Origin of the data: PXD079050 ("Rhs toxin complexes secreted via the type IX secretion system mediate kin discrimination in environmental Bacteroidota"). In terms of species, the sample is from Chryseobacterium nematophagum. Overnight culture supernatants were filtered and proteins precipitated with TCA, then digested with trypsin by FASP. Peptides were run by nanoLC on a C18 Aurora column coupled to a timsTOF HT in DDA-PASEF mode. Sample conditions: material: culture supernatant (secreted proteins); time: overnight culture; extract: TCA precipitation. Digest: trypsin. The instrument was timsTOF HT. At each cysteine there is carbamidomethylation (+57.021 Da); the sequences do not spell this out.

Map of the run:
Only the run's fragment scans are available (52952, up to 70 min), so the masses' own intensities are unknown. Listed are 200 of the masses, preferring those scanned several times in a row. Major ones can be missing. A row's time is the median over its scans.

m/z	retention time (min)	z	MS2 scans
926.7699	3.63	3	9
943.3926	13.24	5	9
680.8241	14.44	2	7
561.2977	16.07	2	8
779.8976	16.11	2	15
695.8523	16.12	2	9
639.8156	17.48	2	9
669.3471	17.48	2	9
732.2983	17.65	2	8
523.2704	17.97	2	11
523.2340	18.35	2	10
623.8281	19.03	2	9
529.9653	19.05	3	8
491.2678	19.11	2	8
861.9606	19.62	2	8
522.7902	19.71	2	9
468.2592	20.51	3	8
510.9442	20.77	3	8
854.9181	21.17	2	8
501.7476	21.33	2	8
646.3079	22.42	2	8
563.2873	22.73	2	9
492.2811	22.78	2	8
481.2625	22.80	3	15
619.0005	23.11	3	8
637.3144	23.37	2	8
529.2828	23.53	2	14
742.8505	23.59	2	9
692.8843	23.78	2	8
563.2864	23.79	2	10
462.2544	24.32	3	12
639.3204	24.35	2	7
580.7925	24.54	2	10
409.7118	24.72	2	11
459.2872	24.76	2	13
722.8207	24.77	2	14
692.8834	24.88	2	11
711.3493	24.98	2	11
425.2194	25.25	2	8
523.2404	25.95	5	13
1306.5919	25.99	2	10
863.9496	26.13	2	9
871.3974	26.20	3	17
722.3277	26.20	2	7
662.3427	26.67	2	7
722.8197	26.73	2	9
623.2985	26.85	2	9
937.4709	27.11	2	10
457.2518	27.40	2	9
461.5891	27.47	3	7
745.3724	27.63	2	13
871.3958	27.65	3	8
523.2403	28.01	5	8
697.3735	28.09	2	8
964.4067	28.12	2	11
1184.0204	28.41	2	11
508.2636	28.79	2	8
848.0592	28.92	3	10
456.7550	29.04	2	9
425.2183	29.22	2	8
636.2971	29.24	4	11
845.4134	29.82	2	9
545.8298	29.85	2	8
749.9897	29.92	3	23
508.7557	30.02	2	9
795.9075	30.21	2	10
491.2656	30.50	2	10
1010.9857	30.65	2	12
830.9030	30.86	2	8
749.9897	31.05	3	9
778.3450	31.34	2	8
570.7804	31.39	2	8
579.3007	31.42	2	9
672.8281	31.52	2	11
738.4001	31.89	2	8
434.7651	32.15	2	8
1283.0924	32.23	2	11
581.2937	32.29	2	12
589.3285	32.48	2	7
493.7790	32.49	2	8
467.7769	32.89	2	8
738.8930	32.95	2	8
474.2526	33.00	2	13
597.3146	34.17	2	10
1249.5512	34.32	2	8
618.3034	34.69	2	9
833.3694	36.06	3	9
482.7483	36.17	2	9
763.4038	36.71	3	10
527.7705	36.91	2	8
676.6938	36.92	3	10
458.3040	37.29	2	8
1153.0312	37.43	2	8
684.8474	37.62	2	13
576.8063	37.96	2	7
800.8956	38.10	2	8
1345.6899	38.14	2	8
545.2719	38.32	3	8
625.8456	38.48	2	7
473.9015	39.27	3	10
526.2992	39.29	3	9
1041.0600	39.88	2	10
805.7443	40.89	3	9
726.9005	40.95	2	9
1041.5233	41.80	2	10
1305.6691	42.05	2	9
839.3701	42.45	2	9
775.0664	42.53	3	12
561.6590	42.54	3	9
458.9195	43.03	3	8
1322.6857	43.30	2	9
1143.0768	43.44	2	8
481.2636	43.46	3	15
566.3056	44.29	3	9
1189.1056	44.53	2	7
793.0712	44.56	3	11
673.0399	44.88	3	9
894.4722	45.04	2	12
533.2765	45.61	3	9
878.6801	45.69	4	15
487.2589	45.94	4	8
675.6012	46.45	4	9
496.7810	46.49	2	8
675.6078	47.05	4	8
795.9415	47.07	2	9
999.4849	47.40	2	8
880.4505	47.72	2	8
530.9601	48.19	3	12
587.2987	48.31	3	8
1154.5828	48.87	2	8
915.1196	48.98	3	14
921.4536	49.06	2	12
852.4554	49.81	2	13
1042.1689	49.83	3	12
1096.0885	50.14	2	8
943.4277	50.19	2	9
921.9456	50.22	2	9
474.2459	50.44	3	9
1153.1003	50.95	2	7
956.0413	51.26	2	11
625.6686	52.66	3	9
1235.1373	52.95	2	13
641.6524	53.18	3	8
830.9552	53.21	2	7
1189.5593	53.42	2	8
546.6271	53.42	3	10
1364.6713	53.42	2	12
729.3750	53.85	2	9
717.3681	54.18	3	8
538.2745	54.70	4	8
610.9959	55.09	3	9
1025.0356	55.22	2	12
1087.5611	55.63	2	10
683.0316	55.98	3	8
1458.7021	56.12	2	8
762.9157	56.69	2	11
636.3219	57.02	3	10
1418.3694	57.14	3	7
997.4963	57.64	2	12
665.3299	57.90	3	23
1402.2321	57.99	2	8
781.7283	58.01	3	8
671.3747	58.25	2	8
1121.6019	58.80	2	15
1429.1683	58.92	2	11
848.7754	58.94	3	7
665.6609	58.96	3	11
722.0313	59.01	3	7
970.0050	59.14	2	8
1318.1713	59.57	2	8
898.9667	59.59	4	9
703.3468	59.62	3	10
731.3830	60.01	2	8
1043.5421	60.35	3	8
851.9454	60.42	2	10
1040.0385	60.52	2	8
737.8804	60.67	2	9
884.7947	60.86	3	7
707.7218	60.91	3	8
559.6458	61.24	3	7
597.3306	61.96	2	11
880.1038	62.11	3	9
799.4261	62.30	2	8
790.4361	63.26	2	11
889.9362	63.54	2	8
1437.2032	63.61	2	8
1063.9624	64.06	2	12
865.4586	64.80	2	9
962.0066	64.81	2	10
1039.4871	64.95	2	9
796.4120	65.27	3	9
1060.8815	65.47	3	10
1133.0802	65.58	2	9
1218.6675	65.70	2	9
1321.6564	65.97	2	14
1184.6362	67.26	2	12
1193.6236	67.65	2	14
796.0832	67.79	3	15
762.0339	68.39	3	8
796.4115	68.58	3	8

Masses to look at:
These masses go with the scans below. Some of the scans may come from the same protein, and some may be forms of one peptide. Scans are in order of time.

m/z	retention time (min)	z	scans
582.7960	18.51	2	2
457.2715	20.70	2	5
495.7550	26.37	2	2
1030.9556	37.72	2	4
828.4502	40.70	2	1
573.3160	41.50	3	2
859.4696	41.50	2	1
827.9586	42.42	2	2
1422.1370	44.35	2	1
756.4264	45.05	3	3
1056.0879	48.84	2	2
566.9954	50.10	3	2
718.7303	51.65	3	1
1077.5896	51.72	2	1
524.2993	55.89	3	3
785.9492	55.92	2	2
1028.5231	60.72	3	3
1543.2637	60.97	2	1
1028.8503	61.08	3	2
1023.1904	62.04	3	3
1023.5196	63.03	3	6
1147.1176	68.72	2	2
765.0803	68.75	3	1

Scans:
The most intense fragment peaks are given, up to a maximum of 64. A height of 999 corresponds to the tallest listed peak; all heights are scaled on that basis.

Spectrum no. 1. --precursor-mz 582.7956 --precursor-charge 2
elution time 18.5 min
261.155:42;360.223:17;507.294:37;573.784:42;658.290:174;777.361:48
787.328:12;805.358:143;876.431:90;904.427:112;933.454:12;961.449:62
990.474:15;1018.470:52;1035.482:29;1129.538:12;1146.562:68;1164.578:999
Proposed peptide: ASNRNDFVGGK
Confidence: 99%
From: SusD/RagB family nutrient-binding outer membrane lipoprotein (D1632_16905, A0A3M7L8W0)
Marked peaks: parent 1164.58; b6 658.29; b7 805.36; b8 904.43; a8 876.43; b9 961.45; b10 1018.47; a7 777.36; y3 261.16; parent-H2O++ 573.78; y5 507.29; y4 360.22; a10 990.47; a9 933.45

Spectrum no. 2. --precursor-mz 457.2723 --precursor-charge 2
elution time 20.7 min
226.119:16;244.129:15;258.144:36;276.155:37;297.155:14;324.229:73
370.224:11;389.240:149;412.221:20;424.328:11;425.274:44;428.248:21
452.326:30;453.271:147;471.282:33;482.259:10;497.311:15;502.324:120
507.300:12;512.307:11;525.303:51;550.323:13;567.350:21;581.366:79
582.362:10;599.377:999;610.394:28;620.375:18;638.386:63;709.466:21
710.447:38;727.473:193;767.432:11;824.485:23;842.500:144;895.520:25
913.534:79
Proposed peptide: GEKPLLEK
Confidence: 99%
From: 3,4-dihydroxy-2-butanone 4-phosphate synthase (ribB, A0A3M7TIF2)
Marked peaks: y5 599.38; y6 727.47; y3 389.24; internal PLLE 453.27; y4 502.32; y5-H2O 581.37; parent 913.53; internal PLL 324.23; b6 638.39; b5 525.30; y6-NH3 710.45; y2 276.16; y2-H2O 258.14; internal KPLL 452.33; a6 610.39; y6-H2O 709.47; b4 412.22; b6-H2O 620.38; a5 497.31; b3-H2O 297.16; b7 767.43

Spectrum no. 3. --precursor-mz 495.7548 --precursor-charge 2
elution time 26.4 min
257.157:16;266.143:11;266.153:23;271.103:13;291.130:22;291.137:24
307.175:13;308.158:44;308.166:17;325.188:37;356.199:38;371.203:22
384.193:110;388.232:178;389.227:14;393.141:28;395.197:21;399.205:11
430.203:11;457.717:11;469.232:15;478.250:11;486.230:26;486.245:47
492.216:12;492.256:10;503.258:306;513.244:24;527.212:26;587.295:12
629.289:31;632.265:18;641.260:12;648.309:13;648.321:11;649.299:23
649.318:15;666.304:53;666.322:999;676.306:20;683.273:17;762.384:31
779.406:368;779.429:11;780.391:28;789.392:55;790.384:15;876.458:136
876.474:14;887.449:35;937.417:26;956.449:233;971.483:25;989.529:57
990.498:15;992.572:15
Proposed peptide: NPIYDNVR
Confidence: 99%
From: SusD/RagB family nutrient-binding outer membrane lipoprotein (D1632_16905, A0A3M7L8W0)
Marked peaks: y5 666.32; y6 779.41; y4 503.26; y3 388.23; y7 876.46; b3-NH3 308.16; b3 325.19; y6-NH3 762.38; internal YDN 393.14; y4-NH3 486.23; y5-NH3 649.30; y3-NH3 371.20; parent 990.50; b3-H2O 307.18; y5-H2O 648.31

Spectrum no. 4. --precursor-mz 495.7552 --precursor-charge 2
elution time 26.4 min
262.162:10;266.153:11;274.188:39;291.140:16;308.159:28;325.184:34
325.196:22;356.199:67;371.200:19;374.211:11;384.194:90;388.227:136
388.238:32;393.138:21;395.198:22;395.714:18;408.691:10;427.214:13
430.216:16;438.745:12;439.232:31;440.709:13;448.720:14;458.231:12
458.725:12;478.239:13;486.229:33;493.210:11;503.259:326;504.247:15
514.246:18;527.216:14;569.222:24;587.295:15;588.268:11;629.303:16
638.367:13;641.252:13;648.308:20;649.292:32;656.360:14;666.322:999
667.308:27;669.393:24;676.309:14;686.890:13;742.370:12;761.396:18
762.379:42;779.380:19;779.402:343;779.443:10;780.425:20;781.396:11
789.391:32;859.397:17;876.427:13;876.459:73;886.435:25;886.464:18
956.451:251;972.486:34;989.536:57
Same precursor as scan 3 and at about the same time. Shared peaks include scan 3's b3, y3, y4, y5, y6 and y7.
Proposed peptide: NPIYDNVR
Confidence: 99%
From: SusD/RagB family nutrient-binding outer membrane lipoprotein (D1632_16905, A0A3M7L8W0)
Marked peaks: y5 666.32; y6 779.40; y4 503.26; y3 388.23; y7 876.46; y6-NH3 762.38; y2 274.19; b3 325.18; y4-NH3 486.23; y5-NH3 649.29; b3-NH3 308.16; internal YDN 393.14; y5-H2O 648.31; y3-NH3 371.20; y6-H2O 761.40; y7-NH3++ 430.22; internal PIY 374.21

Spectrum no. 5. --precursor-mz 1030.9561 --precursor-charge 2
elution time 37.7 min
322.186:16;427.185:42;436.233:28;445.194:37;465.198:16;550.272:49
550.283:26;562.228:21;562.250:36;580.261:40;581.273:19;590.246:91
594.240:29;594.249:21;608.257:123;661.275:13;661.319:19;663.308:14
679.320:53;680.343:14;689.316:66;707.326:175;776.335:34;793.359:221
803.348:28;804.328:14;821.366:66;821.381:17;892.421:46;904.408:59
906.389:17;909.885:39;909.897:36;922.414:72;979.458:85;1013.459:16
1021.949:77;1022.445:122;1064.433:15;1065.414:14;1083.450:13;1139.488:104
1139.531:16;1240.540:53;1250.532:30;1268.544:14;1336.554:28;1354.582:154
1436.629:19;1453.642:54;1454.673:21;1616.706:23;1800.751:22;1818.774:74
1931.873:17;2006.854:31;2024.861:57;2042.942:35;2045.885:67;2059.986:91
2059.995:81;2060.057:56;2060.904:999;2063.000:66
Proposed peptide: ELSDYVNTCSVNENNFR
Confidence: 99%
From: SusD/RagB family nutrient-binding outer membrane lipoprotein (D1632_16905, A0A3M7L8W0)
Marked peaks: parent 2060.90; y6 793.36; b6 707.33; y11 1354.58; b5 608.26; parent-NH3++ 1022.45; y9 1139.49; b5-H2O 590.25; y8 979.46; parent-H2O++ 1021.95; y15 1818.77; b8 922.41; b6-H2O 689.32; b7 821.37; b8-H2O 904.41; y12 1453.64; y5 679.32; y10 1240.54; y4 550.27; y7 892.42; b4-H2O 427.19; a5 580.26; y15++ 909.89; b4 445.19; y6-NH3 776.34; b11-H2O 1250.53; b7-H2O 803.35; y3 436.23; y11-H2O 1336.55; y13 1616.71; y15-H2O 1800.75; y12-NH3 1436.63; y16 1931.87; y2 322.19; internal SDYV 465.20; b9-H2O 1064.43; b9-NH3 1065.41; b7-NH3 804.33; b11 1268.54

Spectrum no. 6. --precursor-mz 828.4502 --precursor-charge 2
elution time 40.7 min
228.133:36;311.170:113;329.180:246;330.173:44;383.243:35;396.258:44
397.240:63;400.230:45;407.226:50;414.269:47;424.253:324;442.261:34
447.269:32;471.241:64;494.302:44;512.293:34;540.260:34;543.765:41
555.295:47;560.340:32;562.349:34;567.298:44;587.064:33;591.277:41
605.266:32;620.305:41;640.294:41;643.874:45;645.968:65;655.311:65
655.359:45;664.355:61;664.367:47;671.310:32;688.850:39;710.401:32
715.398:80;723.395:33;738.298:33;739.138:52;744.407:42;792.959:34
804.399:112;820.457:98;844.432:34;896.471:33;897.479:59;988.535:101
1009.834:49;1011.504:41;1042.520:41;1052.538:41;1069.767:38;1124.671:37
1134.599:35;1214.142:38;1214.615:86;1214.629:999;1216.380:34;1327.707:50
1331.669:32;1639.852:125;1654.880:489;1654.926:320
Proposed peptide: LNTIPEAIEDLKN[Deamidated]GK
Confidence: 50%
From: 3,4-dihydroxy-2-butanone 4-phosphate synthase (ribB, A0A3M7TIF2), if the peptide is right
Marked peaks: y11 1214.63; b4-H2O 424.25; b3 329.18; b3-H2O 311.17; y7 804.40; y9 988.54; internal IEDL 471.24; y12++ 664.36; y12 1327.71; a4 414.27; y12-H2O++ 655.36; b2 228.13; b4 442.26; internal PEAIE 540.26; y5 560.34

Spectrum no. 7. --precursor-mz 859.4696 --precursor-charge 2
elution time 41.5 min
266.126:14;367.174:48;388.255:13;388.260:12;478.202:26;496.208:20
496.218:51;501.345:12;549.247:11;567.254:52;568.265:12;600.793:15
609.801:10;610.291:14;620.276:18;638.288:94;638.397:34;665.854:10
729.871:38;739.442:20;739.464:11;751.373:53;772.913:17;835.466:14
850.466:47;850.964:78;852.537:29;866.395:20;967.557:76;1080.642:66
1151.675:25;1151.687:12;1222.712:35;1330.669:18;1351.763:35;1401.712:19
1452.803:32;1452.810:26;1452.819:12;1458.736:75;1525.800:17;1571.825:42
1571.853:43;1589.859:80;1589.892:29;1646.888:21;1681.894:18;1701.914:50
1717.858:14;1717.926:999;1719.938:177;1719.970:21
Proposed peptide: AGHTEAAIDLTHLAGLK
Confidence: 99%
From: 3,4-dihydroxy-2-butanone 4-phosphate synthase (ribB, A0A3M7TIF2)
Marked peaks: parent 1717.93; b7 638.29; y15 1589.86; parent-NH3++ 850.96; y9 967.56; b15 1458.74; y10 1080.64; b8 751.37; b6 567.25; b5 496.22; b4 367.17; parent-H2O++ 850.47; y15-H2O 1571.85; b16 1571.83; b15++ 729.87; y12 1222.71; y13 1351.76; y6 638.40; y14 1452.80; y8 852.54; b5-H2O 478.20; y11 1151.68; y16 1646.89; y7 739.44; b9 866.40; b14 1401.71; b13 1330.67; b7-H2O 620.28; b3 266.13; a7 610.29; y4 388.26; y5 501.35; b6-H2O 549.25; b13++ 665.85

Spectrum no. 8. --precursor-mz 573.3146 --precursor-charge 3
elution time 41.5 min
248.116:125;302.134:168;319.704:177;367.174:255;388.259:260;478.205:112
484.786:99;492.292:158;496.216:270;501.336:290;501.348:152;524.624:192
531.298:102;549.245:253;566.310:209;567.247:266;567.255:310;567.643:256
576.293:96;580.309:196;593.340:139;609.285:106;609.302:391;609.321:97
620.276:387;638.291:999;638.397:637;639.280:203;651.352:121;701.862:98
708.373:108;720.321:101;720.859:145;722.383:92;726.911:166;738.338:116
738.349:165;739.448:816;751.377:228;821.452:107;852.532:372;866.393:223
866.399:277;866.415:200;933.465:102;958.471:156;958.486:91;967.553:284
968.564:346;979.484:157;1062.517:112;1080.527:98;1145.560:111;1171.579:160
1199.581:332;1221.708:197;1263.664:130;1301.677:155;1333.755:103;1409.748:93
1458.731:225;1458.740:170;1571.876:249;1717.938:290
The same neutral mass as scan 7, at another charge and at about the same time. Shared peaks include that scan's b9, b15, y4, y5, y6, y7, y8 and y9.
Proposed peptide: AGHTEAAIDLTHLAGLK
Confidence: 99%
From: 3,4-dihydroxy-2-butanone 4-phosphate synthase (ribB, A0A3M7TIF2)
Marked peaks: b7 638.29; y7 739.45; y6 638.40; b12++ 609.30; b7-H2O 620.28; y8 852.53; y9 M+1 968.56; b12-H2O 1199.58; b6 567.26; y5 501.34; parent 1717.94; y9 967.55; b9 866.40; b5 496.22; y4 388.26; parent-NH3+++ 567.64; b4 367.17; b6-H2O 549.25; y15-H2O 1571.88; b8 751.38; b15 1458.73; y6++ 319.70; internal TEA 302.13; y14++ 726.91; b10 979.48; b15-H2O++ 720.86; b3-H2O 248.12; b5-H2O 478.21; b11-H2O 1062.52; y13-H2O 1333.76; b11 1080.53

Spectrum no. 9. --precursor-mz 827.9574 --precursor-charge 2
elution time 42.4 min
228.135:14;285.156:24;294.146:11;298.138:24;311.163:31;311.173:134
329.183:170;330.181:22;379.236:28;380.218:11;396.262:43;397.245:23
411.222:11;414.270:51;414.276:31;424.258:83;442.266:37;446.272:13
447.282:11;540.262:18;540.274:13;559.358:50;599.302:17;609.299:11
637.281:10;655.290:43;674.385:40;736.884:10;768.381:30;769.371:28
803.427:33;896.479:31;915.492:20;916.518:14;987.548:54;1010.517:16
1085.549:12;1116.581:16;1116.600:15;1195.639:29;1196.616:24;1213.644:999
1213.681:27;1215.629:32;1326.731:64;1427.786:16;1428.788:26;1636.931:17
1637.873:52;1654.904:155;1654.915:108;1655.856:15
Proposed peptide: LNTIPEAIEDLKNGK
Confidence: 99%
From: 3,4-dihydroxy-2-butanone 4-phosphate synthase (ribB, A0A3M7TIF2)
Marked peaks: y11 1213.64; b3 329.18; parent 1654.90; b3-H2O 311.17; b4-H2O 424.26; y12 1326.73; y9 987.55; a4 414.27; y5 559.36; internal PEAIED 655.29; y6 674.39; b4 442.27; y7 803.43; y11-H2O 1195.64; y13 M+1 1428.79; internal PEA 298.14; y11-NH3 1196.62; y10 1116.58; y13 1427.79; y8 916.52; b2 228.14; y4 446.27; internal IPEA 411.22

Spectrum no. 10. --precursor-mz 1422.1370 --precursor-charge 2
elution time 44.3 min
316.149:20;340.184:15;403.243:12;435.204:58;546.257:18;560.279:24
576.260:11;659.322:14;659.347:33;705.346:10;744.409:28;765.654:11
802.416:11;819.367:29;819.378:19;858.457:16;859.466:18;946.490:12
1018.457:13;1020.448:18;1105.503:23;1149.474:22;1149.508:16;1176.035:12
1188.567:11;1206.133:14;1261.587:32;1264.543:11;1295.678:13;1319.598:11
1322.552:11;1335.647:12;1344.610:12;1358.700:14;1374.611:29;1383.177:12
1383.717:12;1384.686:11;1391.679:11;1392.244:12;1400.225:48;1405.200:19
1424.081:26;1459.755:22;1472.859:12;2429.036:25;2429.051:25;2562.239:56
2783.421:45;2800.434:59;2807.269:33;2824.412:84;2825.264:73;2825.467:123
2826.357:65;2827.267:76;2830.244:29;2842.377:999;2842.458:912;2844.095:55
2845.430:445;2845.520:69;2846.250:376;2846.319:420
Proposed peptide: VTDVMICAGASGVSSCMGDSGGPLVCQK
Confidence: 90%
From: Chymotrypsinogen B (P00767, Bos taurus), a common contaminant
Marked peaks: y3 435.20; b6 659.35; b13 1261.59; y6 744.41; y24 2429.04; b11 1105.50; b3 316.15; b7 819.38; b5 546.26; y8 M+1 859.47; y23++ 1149.51; y8 858.46; b10 1018.46; y25++ 1264.54

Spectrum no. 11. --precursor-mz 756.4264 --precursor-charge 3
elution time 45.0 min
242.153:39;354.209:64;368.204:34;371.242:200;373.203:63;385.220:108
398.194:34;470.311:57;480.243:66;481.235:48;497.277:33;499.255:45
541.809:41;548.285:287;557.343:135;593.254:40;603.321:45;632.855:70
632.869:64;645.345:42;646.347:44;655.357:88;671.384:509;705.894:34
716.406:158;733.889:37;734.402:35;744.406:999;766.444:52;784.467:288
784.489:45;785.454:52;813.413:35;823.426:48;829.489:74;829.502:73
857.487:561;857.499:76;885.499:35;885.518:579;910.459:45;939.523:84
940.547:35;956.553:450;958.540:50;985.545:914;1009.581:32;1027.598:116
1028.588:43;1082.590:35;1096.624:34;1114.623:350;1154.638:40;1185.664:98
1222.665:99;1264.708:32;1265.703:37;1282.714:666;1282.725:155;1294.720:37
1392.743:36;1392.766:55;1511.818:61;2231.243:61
Proposed peptide: RLDYPVLQPASAATINSVPVR
Confidence: 99%
From: SusD/RagB family nutrient-binding outer membrane lipoprotein (D1632_16905, A0A3M7L8W0)
Marked peaks: b6 744.41; b8 985.55; y13 1282.71; y8 885.52; b7 857.49; y6 671.38; y9 956.55; y11 1114.62; y7 784.47; b4 548.29; y3 371.24; a6 716.41; y5 557.34; y10 1027.60; b3 385.22; b11-H2O 1222.67; y12 1185.66; y9-NH3 939.52; y13-H2O++ 632.86; y4 470.31; y14-H2O 1392.77; internal PASAAT 499.26; b5 645.35; b9++ 541.81; internal LQ 242.15; b14-NH3++ 733.89; y13-NH3 1265.70; b9 1082.59; y14++ 705.89; y11-H2O 1096.62; y10-H2O 1009.58; y13-H2O 1264.71

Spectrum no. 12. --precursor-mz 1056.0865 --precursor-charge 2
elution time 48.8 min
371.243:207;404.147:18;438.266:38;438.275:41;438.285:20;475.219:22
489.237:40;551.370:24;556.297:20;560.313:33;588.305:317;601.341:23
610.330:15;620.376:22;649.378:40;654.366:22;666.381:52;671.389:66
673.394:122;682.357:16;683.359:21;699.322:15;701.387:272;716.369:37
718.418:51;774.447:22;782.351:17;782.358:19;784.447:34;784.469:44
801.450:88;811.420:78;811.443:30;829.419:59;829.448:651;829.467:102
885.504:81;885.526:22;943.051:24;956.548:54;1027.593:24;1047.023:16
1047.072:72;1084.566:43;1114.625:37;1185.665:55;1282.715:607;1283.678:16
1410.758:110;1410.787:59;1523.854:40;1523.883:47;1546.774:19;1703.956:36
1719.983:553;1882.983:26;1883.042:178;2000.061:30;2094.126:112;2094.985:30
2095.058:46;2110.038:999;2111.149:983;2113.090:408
Relative to scan 11, the neutral mass is about 156.10 Da lighter. Recurring here: scan 11's y6, y7, y8, y9, y10, y11, y12 and y13. Moved by the same mass: scan 11's b5 to 489.24 (b4 here), b6 to 588.31 (b5 here), b7 to 701.39 (b6 here), b8 to 829.45 (b7 here).
Proposed peptide: LDYPVLQPASAATINSVPVR
Confidence: 99%
From: SusD/RagB family nutrient-binding outer membrane lipoprotein (D1632_16905, A0A3M7L8W0)
Marked peaks: parent 2111.15; b7 829.45; y13 1282.72; y17 1719.98; b5 588.31; b6 701.39; y3 371.24; y18 1883.04; a6 673.39; y14 1410.76; a7 801.45; parent-H2O++ 1047.07; y6 671.39; y12 1185.67; y9 956.55; y7 784.47; b10 1084.57; internal PVLQ 438.28; y15 1523.85; b4 489.24; y11 1114.63; a5 560.31; b7-H2O 811.44; y10 1027.59; y6-NH3 654.37; y8 885.53; internal DYPV 475.22

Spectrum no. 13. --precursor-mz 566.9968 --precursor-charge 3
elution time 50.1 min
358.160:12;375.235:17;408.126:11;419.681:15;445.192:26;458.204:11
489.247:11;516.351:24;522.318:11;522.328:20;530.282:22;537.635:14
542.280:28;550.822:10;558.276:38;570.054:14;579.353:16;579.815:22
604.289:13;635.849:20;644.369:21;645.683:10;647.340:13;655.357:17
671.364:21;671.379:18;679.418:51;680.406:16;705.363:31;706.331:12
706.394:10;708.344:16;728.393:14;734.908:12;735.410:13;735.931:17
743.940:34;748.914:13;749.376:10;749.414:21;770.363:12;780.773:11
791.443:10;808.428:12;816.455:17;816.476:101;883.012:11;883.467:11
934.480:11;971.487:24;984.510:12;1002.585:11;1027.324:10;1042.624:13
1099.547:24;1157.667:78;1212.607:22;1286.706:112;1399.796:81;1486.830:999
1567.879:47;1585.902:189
Proposed peptide: IVSIEDLIHYQLKK
Confidence: 99%
From: 3,4-dihydroxy-2-butanone 4-phosphate synthase (ribB, A0A3M7TIF2)
Marked peaks: y12 1486.83; y13 1585.90; y10 1286.71; y6 816.48; y11 1399.80; y9 1157.67; y5 679.42; y13-H2O 1567.88; internal SIED 445.19; y4 516.35; b11-H2O++ 647.34; y12-NH3++ 735.41; internal IED 358.16; y12-H2O++ 734.91

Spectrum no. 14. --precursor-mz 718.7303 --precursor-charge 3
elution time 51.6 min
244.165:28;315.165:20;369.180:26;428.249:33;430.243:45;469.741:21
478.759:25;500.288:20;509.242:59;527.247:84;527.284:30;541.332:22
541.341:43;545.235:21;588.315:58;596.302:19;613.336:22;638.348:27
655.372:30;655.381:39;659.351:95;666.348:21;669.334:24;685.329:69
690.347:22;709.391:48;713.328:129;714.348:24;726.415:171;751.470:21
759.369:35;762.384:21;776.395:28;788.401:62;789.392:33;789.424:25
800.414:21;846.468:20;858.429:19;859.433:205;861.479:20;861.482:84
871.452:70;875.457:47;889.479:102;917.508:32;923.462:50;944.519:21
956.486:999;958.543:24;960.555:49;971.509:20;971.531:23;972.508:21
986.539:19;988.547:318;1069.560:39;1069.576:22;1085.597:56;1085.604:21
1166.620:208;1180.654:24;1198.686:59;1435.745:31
Proposed peptide: AKDLINAYVPIPAEASAWPK
Confidence: 99%
From: SusD/RagB family nutrient-binding outer membrane lipoprotein (D1632_16905, A0A3M7L8W0)
Marked peaks: y9 956.49; b9 988.55; y11 1166.62; y8 859.43; b7 726.42; b8 889.48; y6 659.35; internal PAEASA 527.25; a8 861.48; b8-H2O 871.45; y7 788.40; b11 1198.69; y5 588.32; b10 1085.60; a9 960.56; b7-NH3 709.39; y3 430.24; y10 1069.56; b6 655.38; b4 428.25; y2 244.17; b6-NH3 638.35; b11-H2O 1180.65; b5 541.33; b9-NH3 M+1 972.51; y9-H2O++ 469.74; b9-NH3 971.51; b3 315.17

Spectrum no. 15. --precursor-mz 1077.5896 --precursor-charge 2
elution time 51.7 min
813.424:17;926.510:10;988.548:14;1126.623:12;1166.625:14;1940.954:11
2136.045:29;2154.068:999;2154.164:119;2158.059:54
Proposed peptide: AKDLINAYVPIPAEASAWPK
Confidence: 60%
From: SusD/RagB family nutrient-binding outer membrane lipoprotein (D1632_16905, A0A3M7L8W0), if the peptide is right
Marked peaks: parent 2154.16; b9 988.55; y11 1166.63

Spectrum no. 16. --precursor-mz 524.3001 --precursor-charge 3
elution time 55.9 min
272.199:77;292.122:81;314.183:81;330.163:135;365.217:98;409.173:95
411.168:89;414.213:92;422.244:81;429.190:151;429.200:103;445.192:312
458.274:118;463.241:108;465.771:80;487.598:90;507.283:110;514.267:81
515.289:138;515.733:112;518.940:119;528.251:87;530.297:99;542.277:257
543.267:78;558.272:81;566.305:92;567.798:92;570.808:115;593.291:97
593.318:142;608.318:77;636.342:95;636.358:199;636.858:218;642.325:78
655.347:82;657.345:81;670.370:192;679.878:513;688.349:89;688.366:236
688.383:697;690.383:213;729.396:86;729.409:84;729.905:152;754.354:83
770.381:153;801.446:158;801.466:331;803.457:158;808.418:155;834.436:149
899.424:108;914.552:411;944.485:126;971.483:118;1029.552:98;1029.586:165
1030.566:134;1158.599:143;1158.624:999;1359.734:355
Against scan 13, this peptide measures about 128.09 Da lighter. Moved by the same mass: that scan's y6 to 688.38 (y5 here), y9 to 1029.59 (y8 here), y10 to 1158.62 (y9 here).
Proposed peptide: IVSIEDLIHYQLK
Confidence: 99%
From: 3,4-dihydroxy-2-butanone 4-phosphate synthase (ribB, A0A3M7TIF2)
Marked peaks: y9 1158.62; y5 688.38; y11++ 679.88; y7 914.55; y6 801.47; internal IHYQ 542.28; y10++ M+1 636.86; y10++ 636.36; y8 1029.59; internal HYQ 429.19; y8++ 515.29; y9-H2O++ 570.81; internal IHY 414.21; y12++ 729.41; b6 657.35; a3 272.20

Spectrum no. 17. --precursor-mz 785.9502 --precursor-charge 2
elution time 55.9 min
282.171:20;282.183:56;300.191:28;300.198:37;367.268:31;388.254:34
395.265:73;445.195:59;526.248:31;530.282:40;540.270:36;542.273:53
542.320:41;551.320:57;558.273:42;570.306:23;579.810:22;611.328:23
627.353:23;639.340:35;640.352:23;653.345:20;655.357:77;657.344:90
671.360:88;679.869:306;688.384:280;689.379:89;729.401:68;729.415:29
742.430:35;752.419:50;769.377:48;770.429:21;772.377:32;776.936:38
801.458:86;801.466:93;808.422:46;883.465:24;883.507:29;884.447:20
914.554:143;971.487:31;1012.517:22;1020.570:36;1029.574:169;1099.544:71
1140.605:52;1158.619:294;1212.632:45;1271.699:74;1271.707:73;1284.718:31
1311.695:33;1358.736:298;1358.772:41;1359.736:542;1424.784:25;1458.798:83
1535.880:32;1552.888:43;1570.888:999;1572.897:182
Same neutral mass as scan 16, in a different charge state and at about the same time. The peaks in common include scan 16's b6, y5, y6, y7, y8, y9, y11++ and y12++.
Proposed peptide: IVSIEDLIHYQLK
Confidence: 99%
From: 3,4-dihydroxy-2-butanone 4-phosphate synthase (ribB, A0A3M7TIF2)
Marked peaks: parent 1570.89; y11++ 679.87; y11 1358.74; y9 1158.62; y5 688.38; y8 1029.57; y7 914.55; b6 657.34; y5-NH3 671.36; y6 801.46; y10 1271.70; b4-H2O 395.27; y12++ 729.40; internal SIED 445.20; y4 551.32; b3-H2O 282.18; internal IHYQ 542.27; y9-H2O 1140.61; b7-H2O 752.42; b5 542.32; parent-H2O++ 776.94; b9 1020.57; b6-H2O 639.34; a7 742.43; y3 388.25; b11 1311.70; b8 883.51; b3 300.19; b12 1424.78; y10-H2O++ 627.35; y9++ 579.81; b7 770.43

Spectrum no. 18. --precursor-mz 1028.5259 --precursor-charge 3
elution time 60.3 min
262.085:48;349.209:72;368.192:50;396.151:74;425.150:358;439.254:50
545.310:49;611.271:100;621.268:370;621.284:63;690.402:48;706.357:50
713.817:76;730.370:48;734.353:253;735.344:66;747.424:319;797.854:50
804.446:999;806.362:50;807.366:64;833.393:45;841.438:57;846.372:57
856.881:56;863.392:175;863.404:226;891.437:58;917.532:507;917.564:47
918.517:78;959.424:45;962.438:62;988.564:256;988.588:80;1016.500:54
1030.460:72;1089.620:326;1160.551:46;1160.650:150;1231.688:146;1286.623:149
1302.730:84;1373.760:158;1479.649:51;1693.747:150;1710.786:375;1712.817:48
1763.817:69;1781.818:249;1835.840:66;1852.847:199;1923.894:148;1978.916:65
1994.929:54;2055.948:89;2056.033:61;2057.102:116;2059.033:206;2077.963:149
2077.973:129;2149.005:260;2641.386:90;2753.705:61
Proposed peptide: M[Oxidation]NYPVIEYQTNGANVAAAATAIGGDLLTTK
Confidence: 99%
From: SusD/RagB family nutrient-binding outer membrane lipoprotein (D1632_16905, A0A3M7L8W0)
Marked peaks: y8 804.45; y9 917.53; b15 1710.79; b5 621.27; b3 425.15; y11 1089.62; y7 747.42; b21-H2O 2149.01; y10 988.56; b6 734.35; b16 1781.82; b17 1852.85; b7 863.39; y15 1373.76; y12 1160.65; b15-NH3 1693.75; b20-H2O 2077.96; b18 1923.89; y13 1231.69; y27-H2O 2641.39; y14 1302.73; y3 349.21; b16-H2O 1763.82; b17-NH3 1835.84; b7-NH3 846.37; b19 1994.93; b13-H2O 1479.65; internal PVIE 439.25; a6 706.36; y11++ 545.31; y6 690.40; b2 262.09

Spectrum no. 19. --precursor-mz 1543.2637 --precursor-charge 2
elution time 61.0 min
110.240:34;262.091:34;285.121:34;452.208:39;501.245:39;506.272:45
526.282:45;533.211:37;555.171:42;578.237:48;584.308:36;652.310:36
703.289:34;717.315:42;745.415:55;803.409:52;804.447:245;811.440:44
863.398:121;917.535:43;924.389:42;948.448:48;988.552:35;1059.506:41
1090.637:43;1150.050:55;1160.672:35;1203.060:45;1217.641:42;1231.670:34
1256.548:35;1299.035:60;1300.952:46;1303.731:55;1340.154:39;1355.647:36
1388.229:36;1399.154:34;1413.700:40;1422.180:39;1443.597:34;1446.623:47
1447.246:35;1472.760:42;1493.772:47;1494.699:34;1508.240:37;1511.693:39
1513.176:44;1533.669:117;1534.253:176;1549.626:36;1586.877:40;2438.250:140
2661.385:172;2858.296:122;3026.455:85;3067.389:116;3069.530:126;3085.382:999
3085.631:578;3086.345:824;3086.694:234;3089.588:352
Against scan 18, this peptide measures about 1.96 Da heavier. The peaks in common include that scan's b7, y8, y9, y10, y12 and y13.
Proposed peptide: M[Oxidation]NYPVIEYQ[Deamidated]TN[Deamidated]GANVAAAATAIGGDLLTTK
Confidence: 80%
From: SusD/RagB family nutrient-binding outer membrane lipoprotein (D1632_16905, A0A3M7L8W0), if the peptide is right
Marked peaks: y8 804.45; parent-H2O++ 1534.25; y27 2661.39; b7 863.40; y9 917.54; b6-NH3 717.32; y17 1586.88; y10 988.55; y12 1160.67; b10 1256.55; y13 1231.67

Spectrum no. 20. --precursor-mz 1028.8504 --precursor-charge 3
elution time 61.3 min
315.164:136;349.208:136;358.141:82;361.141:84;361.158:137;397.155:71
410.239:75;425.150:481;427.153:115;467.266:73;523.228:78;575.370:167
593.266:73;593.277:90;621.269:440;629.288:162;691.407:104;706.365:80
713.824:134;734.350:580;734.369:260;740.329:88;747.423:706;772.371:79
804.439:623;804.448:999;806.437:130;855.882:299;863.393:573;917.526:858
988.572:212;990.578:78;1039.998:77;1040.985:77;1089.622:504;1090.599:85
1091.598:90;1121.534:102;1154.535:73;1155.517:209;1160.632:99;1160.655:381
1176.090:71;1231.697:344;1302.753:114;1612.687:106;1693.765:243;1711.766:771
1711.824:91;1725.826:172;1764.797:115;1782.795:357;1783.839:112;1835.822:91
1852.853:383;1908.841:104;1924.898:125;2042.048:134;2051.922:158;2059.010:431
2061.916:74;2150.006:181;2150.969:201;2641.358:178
Compared with scan 18, the neutral mass is about 0.97 Da heavier. Shared peaks include scan 18's y3, y7, y8, y9, y10, y11, y12 and y13. Moved by the same mass: scan 18's b15 to 1711.77, b16 to 1782.80, b18 to 1924.90.
Proposed peptide: M[Oxidation]NYPVIEYQTNGAN[Deamidated]VAAAATAIGGDLLTTK
Confidence: 65%
Other candidates: M[Oxidation]NYPVIEYQTN[Deamidated]GANVAAAATAIGGDLLTTK - 25%; M[Oxidation]NYPVIEYQ[Deamidated]TNGANVAAAATAIGGDLLTTK - 5%
From: SusD/RagB family nutrient-binding outer membrane lipoprotein (D1632_16905, A0A3M7L8W0)
Marked peaks under the best match: y8 804.45; y9 917.53; b15 1711.77; y7 747.42; b6 734.35; b7 863.39; y11 1089.62; b3 425.15; b5 621.27; y12 1160.66; b16 1782.80; y13 1231.70; b15-H2O 1693.77; y10 988.57; b21-NH3 2150.97; b21-H2O 2150.01; y5 575.37; y3 349.21; internal AAAT 315.16; y22-NH3 2042.05; b18 1924.90; b16-H2O 1764.80; b14 1612.69; b17-H2O 1835.82; a5 593.28; a6 706.37; b9 1154.54; y24++ 1176.09; a3 397.16

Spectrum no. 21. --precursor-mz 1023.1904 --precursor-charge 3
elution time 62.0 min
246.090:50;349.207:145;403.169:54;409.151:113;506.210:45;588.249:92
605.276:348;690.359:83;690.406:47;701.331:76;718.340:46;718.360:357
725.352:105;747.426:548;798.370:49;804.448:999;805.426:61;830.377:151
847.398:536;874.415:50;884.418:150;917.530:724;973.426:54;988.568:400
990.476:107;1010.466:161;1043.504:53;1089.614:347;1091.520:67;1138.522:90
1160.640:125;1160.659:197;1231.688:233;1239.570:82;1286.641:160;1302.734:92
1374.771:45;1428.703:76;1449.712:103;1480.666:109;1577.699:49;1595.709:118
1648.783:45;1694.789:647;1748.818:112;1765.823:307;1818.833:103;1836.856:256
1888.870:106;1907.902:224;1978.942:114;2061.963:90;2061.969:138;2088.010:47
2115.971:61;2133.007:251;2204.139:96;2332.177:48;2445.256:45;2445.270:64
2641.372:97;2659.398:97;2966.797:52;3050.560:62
Against scan 18, the neutral mass is about 16.01 Da lighter. The peaks in common include that scan's y7, y8, y9, y10, y11, y12, y13 and y14. Moved by the same mass: scan 18's b3 to 409.15, b5 to 605.28, b6 to 718.36, b7 to 847.40, b15 to 1694.79.
Proposed peptide: MNYPVIEYQTNGANVAAAATAIGGDLLTTK
Confidence: 99%
From: SusD/RagB family nutrient-binding outer membrane lipoprotein (D1632_16905, A0A3M7L8W0)
Marked peaks: y8 804.45; y9 917.53; b15 1694.79; y7 747.43; b7 847.40; y10 988.57; b6 718.36; b5 605.28; y11 1089.61; b16 1765.82; b17 1836.86; b21-H2O 2133.01; y13 1231.69; b18 1907.90; y12 1160.66; b8 1010.47; b7-NH3 830.38; y3 349.21; b20-H2O 2061.97; b14 1595.71; b19 1978.94; b3 409.15; b16-NH3 1748.82; b17-H2O 1818.83; y27 2659.40; y27-H2O 2641.37; y23-NH3 2204.14; b5-NH3 588.25; y14 1302.73; b9 1138.52; b10 1239.57; b6-NH3 701.33; b2 246.09; b14-H2O 1577.70; y24-H2O 2332.18; y6 690.41; b4 506.21; y25-H2O 2445.26

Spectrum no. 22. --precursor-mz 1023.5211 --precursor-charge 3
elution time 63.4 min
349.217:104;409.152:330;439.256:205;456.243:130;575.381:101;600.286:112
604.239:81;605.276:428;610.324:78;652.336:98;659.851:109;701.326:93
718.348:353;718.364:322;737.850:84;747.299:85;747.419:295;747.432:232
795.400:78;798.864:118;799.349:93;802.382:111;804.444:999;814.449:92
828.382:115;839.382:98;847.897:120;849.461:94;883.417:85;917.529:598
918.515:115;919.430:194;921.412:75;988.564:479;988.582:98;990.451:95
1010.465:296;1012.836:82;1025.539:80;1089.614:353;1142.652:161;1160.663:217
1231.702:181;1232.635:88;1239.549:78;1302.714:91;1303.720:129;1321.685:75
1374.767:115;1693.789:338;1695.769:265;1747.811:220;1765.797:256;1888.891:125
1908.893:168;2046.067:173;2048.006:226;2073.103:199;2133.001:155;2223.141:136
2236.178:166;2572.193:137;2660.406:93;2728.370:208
Proposed peptide: MNYPVIEYQTN[Deamidated]GANVAAAATAIGGDLLTTK
Confidence: 40%
Other candidates: MNYPVIEYQ[Deamidated]TNGANVAAAATAIGGDLLTTK - 10%; MNYPVIEYQTNGANVAAAATAIGGDLLTTK as its M+1 isotope - 10%; MNYPVIEYQTNGAN[Deamidated]VAAAATAIGGDLLTTK - 10%
From: SusD/RagB family nutrient-binding outer membrane lipoprotein (D1632_16905, A0A3M7L8W0), if the peptide is right
Marked peaks under the best match: y8 804.44; y9 917.53; y10 988.56; b5 605.28; y11 1089.61; b3 409.15; b6 718.36; b8 1010.47; y7 747.42; b15 1695.77; y12 1160.66; internal PVIE 439.26; y13 1231.70; b18 1908.89; y12-H2O 1142.65; y14 M+1 1303.72; y5 575.38; y19-NH3++ 849.46; b6-NH3 701.33; y27 2660.41; y14 1302.71; y25++ 1232.64; b10 1239.55; y27-H2O++ 1321.69

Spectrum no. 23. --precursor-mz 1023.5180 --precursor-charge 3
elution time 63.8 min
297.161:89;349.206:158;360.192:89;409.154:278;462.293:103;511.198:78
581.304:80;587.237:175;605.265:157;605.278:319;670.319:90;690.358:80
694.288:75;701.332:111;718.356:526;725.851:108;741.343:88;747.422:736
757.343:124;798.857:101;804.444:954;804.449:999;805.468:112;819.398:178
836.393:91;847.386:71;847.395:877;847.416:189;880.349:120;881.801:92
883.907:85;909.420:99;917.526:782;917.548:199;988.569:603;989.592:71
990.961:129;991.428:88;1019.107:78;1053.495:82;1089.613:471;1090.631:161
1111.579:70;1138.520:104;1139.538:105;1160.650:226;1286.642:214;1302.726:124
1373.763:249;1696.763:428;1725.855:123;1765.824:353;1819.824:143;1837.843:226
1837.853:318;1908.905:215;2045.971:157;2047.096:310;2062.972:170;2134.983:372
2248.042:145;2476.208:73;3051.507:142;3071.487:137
Against scan 21, the neutral mass is about 0.98 Da heavier. Shared peaks include scan 21's y3, y7, y8, y9, y10, y11, y12 and y14. Moved by the same mass: that scan's b17 to 1837.84.
Proposed peptide: MNYPVIEYQTN[Deamidated]GANVAAAATAIGGDLLTTK
Confidence: 55%
Other candidates: MNYPVIEYQTNGAN[Deamidated]VAAAATAIGGDLLTTK - 40%
From: SusD/RagB family nutrient-binding outer membrane lipoprotein (D1632_16905, A0A3M7L8W0)
Marked peaks under the best match: y8 804.44; b7 847.40; y9 917.53; y7 747.42; y10 988.57; b6 718.36; y11 1089.61; b21-NH3 2134.98; b5 605.28; b3 409.15; y15 1373.76; y12 1160.65; b17 1837.84; b20-H2O 2062.97; y3 349.21; b22-NH3 2248.04; b17-H2O 1819.82; y14 1302.73; b6-NH3 701.33; b9 1138.52; y4 462.29; internal YPV 360.19; y23++ 1111.58

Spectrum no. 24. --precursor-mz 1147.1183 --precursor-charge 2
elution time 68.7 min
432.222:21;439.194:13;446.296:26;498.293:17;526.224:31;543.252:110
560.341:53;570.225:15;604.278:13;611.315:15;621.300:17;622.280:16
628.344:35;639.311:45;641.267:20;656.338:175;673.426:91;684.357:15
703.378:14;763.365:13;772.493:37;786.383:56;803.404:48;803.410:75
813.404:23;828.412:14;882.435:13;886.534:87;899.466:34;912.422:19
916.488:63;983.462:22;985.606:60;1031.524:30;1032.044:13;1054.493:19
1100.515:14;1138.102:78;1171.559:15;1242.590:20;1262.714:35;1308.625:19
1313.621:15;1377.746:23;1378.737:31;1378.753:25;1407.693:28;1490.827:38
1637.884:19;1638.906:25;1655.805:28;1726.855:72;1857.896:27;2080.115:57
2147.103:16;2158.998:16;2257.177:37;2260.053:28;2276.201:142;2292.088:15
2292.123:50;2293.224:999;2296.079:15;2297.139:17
Proposed peptide: NVSNQIFLDNYVNVLNSLVK
Confidence: 99%
From: SusD/RagB family nutrient-binding outer membrane lipoprotein (D1632_16905, A0A3M7L8W0)
Marked peaks: parent 2293.22; b6 656.34; b5 543.25; y6 673.43; y8 886.53; parent-H2O++ 1138.10; b8 916.49; y9 985.61; y18 2080.12; b7-NH3 786.38; y5 560.34; b7 803.40; b6-NH3 639.31; y13 1490.83; y7 772.49; a6 628.34; y11 1262.71; b8-NH3 899.47; b5-NH3 526.22; b9 1031.52; b12 1407.69; y4 446.30; y12 M+1 1378.75; y12 1377.75; b11 1308.63; y14 1637.88; b19 2147.10; y18-NH3++ 1032.04

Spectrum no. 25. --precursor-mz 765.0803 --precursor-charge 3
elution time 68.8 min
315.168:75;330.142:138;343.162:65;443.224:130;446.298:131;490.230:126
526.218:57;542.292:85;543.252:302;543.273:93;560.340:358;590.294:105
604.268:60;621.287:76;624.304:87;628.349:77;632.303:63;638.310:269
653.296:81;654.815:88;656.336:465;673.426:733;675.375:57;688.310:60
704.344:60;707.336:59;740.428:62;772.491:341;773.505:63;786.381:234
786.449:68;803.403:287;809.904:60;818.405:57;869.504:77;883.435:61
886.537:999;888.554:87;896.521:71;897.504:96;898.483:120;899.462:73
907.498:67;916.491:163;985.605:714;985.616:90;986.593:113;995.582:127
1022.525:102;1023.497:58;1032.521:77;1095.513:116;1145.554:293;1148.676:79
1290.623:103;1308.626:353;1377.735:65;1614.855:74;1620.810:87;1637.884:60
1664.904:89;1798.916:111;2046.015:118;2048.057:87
Same neutral mass as scan 24, in a different charge state and at about the same time. The peaks in common include that scan's y4, y5, y6, y7, y8, y9, y12 and y14.
Proposed peptide: NVSNQIFLDNYVNVLNSLVK
Confidence: 99%
From: SusD/RagB family nutrient-binding outer membrane lipoprotein (D1632_16905, A0A3M7L8W0)
Marked peaks: y8 886.54; y6 673.43; y9 985.61; b6 656.34; y5 560.34; b11 1308.63; y7 772.49; b5 543.25; b10 1145.55; b7 803.40; b7-NH3 786.38; b8 916.49; internal SNQ 330.14; y4 446.30; internal SNQI 443.22; internal FLDN 490.23; b8-H2O 898.48; b11-H2O 1290.62; b14 1620.81; b18 2048.06; y10 1148.68; y8-NH3 869.50; internal LNS 315.17; b8-NH3 899.46; y12 1377.74; internal LDN 343.16; y14 1637.88; b5-NH3 526.22

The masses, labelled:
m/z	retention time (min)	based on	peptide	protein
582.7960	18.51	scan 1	ASNRNDFVGGK	SusD/RagB family nutrient-binding outer membrane lipoprotein (A0A3M7L8W0)
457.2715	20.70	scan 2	GEKPLLEK	ribB
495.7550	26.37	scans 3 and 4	NPIYDNVR	SusD/RagB family nutrient-binding outer membrane lipoprotein (A0A3M7L8W0)
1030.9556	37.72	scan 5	ELSDYVNTCSVNENNFR	SusD/RagB family nutrient-binding outer membrane lipoprotein (A0A3M7L8W0)
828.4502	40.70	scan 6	LNTIPEAIEDLKN[Deamidated]GK (uncertain)	ribB, if the peptide is right
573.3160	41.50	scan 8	AGHTEAAIDLTHLAGLK	ribB
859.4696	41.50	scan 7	AGHTEAAIDLTHLAGLK	ribB
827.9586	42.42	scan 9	LNTIPEAIEDLKNGK	ribB
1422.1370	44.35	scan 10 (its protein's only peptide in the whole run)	VTDVMICAGASGVSSCMGDSGGPLVCQK	Chymotrypsinogen B (P00767) of Bos taurus, a contaminant (rests on one peptide)
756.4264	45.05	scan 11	RLDYPVLQPASAATINSVPVR	SusD/RagB family nutrient-binding outer membrane lipoprotein (A0A3M7L8W0)
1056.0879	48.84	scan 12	LDYPVLQPASAATINSVPVR	SusD/RagB family nutrient-binding outer membrane lipoprotein (A0A3M7L8W0)
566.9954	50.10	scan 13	IVSIEDLIHYQLKK	ribB
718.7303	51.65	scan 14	AKDLINAYVPIPAEASAWPK	SusD/RagB family nutrient-binding outer membrane lipoprotein (A0A3M7L8W0)
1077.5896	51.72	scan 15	AKDLINAYVPIPAEASAWPK (uncertain)	SusD/RagB family nutrient-binding outer membrane lipoprotein (A0A3M7L8W0), if the peptide is right
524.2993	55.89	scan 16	IVSIEDLIHYQLK	ribB
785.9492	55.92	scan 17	IVSIEDLIHYQLK	ribB
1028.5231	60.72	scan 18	M[Oxidation]NYPVIEYQTNGANVAAAATAIGGDLLTTK	SusD/RagB family nutrient-binding outer membrane lipoprotein (A0A3M7L8W0)
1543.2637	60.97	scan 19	M[Oxidation]NYPVIEYQ[Deamidated]TN[Deamidated]GANVAAAATAIGGDLLTTK (uncertain)	SusD/RagB family nutrient-binding outer membrane lipoprotein (A0A3M7L8W0), if the peptide is right
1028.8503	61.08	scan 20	M[Oxidation]NYPVIEYQTNGAN[Deamidated]VAAAATAIGGDLLTTK (site uncertain)	SusD/RagB family nutrient-binding outer membrane lipoprotein (A0A3M7L8W0)
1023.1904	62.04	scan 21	MNYPVIEYQTNGANVAAAATAIGGDLLTTK	SusD/RagB family nutrient-binding outer membrane lipoprotein (A0A3M7L8W0)
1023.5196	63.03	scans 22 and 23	MNYPVIEYQTN[Deamidated]GANVAAAATAIGGDLLTTK (site uncertain)	SusD/RagB family nutrient-binding outer membrane lipoprotein (A0A3M7L8W0)
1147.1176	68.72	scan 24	NVSNQIFLDNYVNVLNSLVK	SusD/RagB family nutrient-binding outer membrane lipoprotein (A0A3M7L8W0)
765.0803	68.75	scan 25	NVSNQIFLDNYVNVLNSLVK	SusD/RagB family nutrient-binding outer membrane lipoprotein (A0A3M7L8W0)

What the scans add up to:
- Scans 1, 3, 4, 5, 11, 12, 14, 18, 20, 21, 23, 24 and 25: 8 peptides of SusD/RagB family nutrient-binding outer membrane lipoprotein (D1632_16905, A0A3M7L8W0). These scans cover residues 44-60, 83-122, 268-286 and 426-476 of its 482 residues. Scans 15, 19 and 22 may belong here too.
- Scans 2, 7, 8, 9, 13, 16 and 17: 5 peptides of 3,4-dihydroxy-2-butanone 4-phosphate synthase (ribB, A0A3M7TIF2). These scans cover residues 6-20, 145-161, 193-206 and 273-280 of its 373 residues. Scan 6 may belong here too.